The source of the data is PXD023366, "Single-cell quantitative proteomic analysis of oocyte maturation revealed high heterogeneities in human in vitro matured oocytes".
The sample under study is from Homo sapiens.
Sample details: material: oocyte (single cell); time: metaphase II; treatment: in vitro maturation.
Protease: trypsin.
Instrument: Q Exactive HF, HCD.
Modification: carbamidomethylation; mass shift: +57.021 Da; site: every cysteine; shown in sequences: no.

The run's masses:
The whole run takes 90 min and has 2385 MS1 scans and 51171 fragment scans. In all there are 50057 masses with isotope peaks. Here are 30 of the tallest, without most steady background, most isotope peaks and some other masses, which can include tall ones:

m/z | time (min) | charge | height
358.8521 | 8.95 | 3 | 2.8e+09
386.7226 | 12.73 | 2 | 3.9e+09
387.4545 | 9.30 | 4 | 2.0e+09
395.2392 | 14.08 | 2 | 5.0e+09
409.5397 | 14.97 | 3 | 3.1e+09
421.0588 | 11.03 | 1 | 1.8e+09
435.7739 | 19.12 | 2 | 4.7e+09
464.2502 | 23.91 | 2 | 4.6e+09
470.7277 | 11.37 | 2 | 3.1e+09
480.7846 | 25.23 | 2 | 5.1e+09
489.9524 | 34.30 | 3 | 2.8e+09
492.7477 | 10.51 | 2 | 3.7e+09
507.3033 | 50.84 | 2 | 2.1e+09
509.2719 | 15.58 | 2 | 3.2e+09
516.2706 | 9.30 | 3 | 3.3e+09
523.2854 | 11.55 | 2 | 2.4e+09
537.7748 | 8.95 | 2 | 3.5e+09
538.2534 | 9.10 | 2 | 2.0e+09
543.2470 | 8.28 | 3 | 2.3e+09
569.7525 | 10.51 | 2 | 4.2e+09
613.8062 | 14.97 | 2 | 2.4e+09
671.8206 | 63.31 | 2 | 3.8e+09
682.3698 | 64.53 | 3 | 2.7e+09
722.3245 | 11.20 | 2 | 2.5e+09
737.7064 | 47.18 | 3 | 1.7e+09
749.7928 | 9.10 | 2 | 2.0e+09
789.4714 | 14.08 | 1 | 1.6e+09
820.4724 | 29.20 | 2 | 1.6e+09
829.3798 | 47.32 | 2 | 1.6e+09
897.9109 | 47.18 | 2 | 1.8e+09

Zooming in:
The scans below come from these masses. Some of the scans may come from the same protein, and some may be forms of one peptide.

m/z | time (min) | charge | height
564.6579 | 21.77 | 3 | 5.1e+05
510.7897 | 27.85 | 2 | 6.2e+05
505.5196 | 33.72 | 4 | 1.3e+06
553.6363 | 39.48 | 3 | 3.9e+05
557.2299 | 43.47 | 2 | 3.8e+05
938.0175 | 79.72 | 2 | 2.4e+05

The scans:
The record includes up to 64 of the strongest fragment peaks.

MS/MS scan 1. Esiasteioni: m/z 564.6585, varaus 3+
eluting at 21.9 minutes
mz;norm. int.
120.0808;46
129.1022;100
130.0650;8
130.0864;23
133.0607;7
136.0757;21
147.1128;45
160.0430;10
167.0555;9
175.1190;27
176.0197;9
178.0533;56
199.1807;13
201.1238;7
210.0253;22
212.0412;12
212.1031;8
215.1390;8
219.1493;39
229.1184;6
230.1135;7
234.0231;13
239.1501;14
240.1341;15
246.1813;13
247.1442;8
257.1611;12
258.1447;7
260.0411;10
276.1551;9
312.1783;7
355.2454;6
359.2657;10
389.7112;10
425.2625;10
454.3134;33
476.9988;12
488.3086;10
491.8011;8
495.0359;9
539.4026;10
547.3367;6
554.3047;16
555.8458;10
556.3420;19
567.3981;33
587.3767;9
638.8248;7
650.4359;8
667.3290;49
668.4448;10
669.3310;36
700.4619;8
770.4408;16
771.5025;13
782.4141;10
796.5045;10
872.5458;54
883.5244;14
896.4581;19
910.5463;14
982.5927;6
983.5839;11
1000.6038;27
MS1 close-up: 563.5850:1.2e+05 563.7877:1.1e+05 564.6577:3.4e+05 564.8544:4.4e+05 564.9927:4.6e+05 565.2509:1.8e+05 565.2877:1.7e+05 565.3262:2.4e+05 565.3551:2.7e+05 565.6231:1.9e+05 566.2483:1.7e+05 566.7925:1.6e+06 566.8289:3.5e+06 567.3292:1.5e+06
Marked peaks:
175.12,y1 +R
312.18,y2 +H
425.26,y3 +L
554.30,y4 +E
669.33,y5 +D
782.41,y6 +I
896.46,y7 +N
355.25,b3 +RVV
454.31,b4 +V
567.40,b5 +I
668.44,b6 +T
796.50,b7 +Q
910.55,b8 +N
239.15,b2-NH3
120.08,b2-NH3²⁺
219.15,b4-NH3²⁺
650.44,b6-H2O
539.40,a5
Possible peptides:
#1 RVVVITQNIDELHR (99%)
From: Isoform 2 of NAD-dependent protein deacylase sirtuin-5, mitochondrial (SIRT5, Q9NXA8-2) (or a close relative)

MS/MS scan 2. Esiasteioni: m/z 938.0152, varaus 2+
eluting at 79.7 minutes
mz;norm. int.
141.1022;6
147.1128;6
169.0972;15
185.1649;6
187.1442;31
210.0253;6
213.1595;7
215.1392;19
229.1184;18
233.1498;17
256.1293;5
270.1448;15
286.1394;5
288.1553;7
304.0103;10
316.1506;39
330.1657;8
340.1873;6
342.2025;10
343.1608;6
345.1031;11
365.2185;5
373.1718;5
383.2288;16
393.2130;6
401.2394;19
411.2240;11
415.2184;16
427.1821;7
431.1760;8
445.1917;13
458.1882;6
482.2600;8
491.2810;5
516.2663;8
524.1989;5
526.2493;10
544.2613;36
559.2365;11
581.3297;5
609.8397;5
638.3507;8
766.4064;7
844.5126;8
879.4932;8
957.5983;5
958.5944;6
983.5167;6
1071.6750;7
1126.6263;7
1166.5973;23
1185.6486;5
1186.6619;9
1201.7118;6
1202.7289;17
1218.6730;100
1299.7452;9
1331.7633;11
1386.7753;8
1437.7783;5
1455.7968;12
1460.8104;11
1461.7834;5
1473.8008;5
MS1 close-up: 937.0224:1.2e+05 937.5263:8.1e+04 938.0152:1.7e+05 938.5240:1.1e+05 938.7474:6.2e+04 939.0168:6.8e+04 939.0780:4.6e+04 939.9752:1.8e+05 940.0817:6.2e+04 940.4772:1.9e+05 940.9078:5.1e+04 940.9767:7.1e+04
Marked peaks:
147.11,y1 +K
491.28,y5
638.35,y6 +F
766.41,y7 +Q
879.49,y8 +L
1218.67,y11 +PLE
609.84,y11²⁺
1331.76,y12 +I
1460.81,y13 +E
316.15,b3 +SDI
415.22,b4 +V
544.26,b5 +E
526.25,b5-H2O
288.16,a3
516.27,a5
340.19,EIP internal
342.20,IVE internal
581.33,PLELQ internal
Possible peptides:
#1 SDIVEIPLELQFSSVAK (99%)
From: Serine/threonine-protein kinase 31 (STK31, Q9BXU1)

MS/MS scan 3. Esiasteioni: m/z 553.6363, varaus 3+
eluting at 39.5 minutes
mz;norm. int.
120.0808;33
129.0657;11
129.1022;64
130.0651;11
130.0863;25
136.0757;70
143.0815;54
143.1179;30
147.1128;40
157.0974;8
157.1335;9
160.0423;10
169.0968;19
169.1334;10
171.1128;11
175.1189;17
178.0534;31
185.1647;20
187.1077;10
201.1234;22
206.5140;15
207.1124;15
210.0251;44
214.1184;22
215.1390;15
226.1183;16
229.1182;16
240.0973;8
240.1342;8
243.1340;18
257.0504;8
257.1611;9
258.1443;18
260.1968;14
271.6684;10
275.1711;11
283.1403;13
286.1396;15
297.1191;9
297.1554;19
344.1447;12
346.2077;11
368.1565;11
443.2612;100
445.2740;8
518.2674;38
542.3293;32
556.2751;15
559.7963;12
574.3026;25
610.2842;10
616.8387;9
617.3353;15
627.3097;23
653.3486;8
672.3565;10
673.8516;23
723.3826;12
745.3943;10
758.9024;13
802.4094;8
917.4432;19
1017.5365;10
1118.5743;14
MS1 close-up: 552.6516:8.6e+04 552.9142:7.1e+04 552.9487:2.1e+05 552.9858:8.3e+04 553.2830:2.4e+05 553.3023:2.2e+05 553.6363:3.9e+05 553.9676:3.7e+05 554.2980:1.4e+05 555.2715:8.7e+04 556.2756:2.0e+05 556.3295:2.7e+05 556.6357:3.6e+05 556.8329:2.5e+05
Marked peaks:
147.11,y1 +K
260.20,y2 +L
653.35,y5 +EYT
1017.54,y8 +NHL
1118.57,y9 +T
559.80,y9²⁺
673.85,y11²⁺ +DL
723.38,y12²⁺ +V
758.90,y13²⁺ +A
143.08,b2 +AA
214.12,b3 +A
129.10,y1-H2O
130.09,y1-NH3
286.14,AVD internal
136.08,imm(Y)
Possible peptides:
#1 AAAVDLTNHLEYTLK (90%)
From: Serine/threonine-protein kinase 31 (STK31, Q9BXU1)
Likely co-fragmented peptide: LEQGQAIDDLMPAQK, 3+, precursor 552.95. Ions: b2 243.13, y2 275.17, y3 346.21, y4 443.26, b5 556.28, y5 574.30, b6 627.31, y7 802.41, y8 917.44

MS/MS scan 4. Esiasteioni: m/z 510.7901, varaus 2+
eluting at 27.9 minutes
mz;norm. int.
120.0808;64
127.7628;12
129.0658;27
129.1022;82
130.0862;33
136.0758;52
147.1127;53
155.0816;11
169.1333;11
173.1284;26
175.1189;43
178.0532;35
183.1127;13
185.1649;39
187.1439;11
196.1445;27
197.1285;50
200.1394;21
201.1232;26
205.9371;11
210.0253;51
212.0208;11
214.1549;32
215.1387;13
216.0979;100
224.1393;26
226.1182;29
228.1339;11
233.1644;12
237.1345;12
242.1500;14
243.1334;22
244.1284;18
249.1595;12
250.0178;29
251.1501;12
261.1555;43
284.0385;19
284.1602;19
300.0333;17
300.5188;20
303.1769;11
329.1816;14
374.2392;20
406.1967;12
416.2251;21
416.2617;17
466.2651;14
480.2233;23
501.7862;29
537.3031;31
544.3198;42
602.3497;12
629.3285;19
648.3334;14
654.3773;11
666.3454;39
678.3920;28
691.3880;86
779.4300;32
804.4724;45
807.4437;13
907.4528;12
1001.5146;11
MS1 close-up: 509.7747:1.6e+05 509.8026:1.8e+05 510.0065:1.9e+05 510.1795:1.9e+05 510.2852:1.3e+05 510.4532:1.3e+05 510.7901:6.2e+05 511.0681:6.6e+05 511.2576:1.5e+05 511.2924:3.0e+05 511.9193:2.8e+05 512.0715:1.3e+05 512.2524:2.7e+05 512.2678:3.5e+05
Marked peaks:
147.11,y1 +K
261.16,y2 +N
374.24,y3 +L
537.30,y4 +Y
666.35,y5 +E
779.43,y6 +I
242.15,b2 +QL
129.10,y1-H2O
130.09,y1-NH3
244.13,y2-NH3
648.33,y5-H2O
224.14,b2-H2O
466.27,b4-H2O
629.33,b5-H2O
214.15,a2
501.79,precursor-H2O²⁺
406.20,IEY internal
136.08,imm(Y)
Possible peptides:
#1 QLIEYLNK (99%)
From: Serine/threonine-protein kinase 31 (STK31, Q9BXU1)

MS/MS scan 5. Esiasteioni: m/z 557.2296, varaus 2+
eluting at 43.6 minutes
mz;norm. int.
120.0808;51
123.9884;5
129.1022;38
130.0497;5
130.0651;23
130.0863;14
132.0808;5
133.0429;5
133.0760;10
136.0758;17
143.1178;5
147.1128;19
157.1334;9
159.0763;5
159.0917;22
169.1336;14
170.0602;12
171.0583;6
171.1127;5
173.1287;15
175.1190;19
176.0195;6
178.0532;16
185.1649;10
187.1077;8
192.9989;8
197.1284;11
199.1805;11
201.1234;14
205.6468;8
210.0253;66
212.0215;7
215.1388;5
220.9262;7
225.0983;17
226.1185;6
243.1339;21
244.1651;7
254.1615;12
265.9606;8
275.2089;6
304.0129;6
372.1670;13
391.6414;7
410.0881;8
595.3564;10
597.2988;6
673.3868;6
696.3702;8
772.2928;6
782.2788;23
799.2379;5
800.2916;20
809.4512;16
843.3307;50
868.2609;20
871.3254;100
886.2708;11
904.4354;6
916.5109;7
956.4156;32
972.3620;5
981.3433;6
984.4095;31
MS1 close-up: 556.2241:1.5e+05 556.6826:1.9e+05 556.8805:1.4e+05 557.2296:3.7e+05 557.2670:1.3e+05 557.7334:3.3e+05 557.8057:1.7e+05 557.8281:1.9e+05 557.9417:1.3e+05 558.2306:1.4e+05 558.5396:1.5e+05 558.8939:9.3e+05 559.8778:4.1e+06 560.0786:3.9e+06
Marked peaks: -
Possible peptides: no peptide assigned

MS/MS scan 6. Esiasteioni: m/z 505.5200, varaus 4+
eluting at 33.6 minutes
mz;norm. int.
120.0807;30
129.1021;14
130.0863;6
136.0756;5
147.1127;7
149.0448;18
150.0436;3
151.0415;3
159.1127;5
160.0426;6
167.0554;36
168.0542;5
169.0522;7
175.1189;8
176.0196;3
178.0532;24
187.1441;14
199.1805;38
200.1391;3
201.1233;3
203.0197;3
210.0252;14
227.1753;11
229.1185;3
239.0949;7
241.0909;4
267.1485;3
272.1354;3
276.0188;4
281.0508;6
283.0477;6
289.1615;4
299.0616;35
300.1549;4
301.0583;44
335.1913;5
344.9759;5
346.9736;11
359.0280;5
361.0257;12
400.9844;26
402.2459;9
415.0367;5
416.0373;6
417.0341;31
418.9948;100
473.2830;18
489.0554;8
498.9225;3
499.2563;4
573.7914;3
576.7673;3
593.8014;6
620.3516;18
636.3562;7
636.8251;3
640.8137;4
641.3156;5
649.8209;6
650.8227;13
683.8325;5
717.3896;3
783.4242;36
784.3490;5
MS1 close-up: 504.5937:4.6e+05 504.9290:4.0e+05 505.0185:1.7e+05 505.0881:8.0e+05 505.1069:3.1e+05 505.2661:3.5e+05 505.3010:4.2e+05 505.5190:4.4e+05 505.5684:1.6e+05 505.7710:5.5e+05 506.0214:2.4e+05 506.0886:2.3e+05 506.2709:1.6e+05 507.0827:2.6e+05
Marked peaks:
175.12,y1 +R
289.16,y2 +N
402.25,y3 +L
473.28,y4 +A
620.35,y5 +F
300.15,b3 +ADI
593.80,b11²⁺
650.82,b12²⁺ +N
272.14,y2-NH3
120.08,imm(F)
Possible peptides:
#1 ADIIHGSLHQNNVFALNR (90%)
From: Serine/threonine-protein kinase 31 (STK31, Q9BXU1)

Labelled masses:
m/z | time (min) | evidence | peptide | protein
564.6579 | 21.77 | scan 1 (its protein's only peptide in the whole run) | RVVVITQNIDELHR | SIRT5 (or a close relative) (rests on one peptide)
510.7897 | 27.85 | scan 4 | QLIEYLNK | STK31
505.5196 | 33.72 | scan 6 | ADIIHGSLHQNNVFALNR | STK31
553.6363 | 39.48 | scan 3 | AAAVDLTNHLEYTLK | STK31
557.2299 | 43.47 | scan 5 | unassigned | -
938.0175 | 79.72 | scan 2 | SDIVEIPLELQFSSVAK | STK31

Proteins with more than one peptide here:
- Scans 2, 3, 4 and 6: 4 peptides of Serine/threonine-protein kinase 31 (STK31, Q9BXU1). These scans cover residues 125-141, 343-357, 615-622 and 848-865 of its 1019 residues.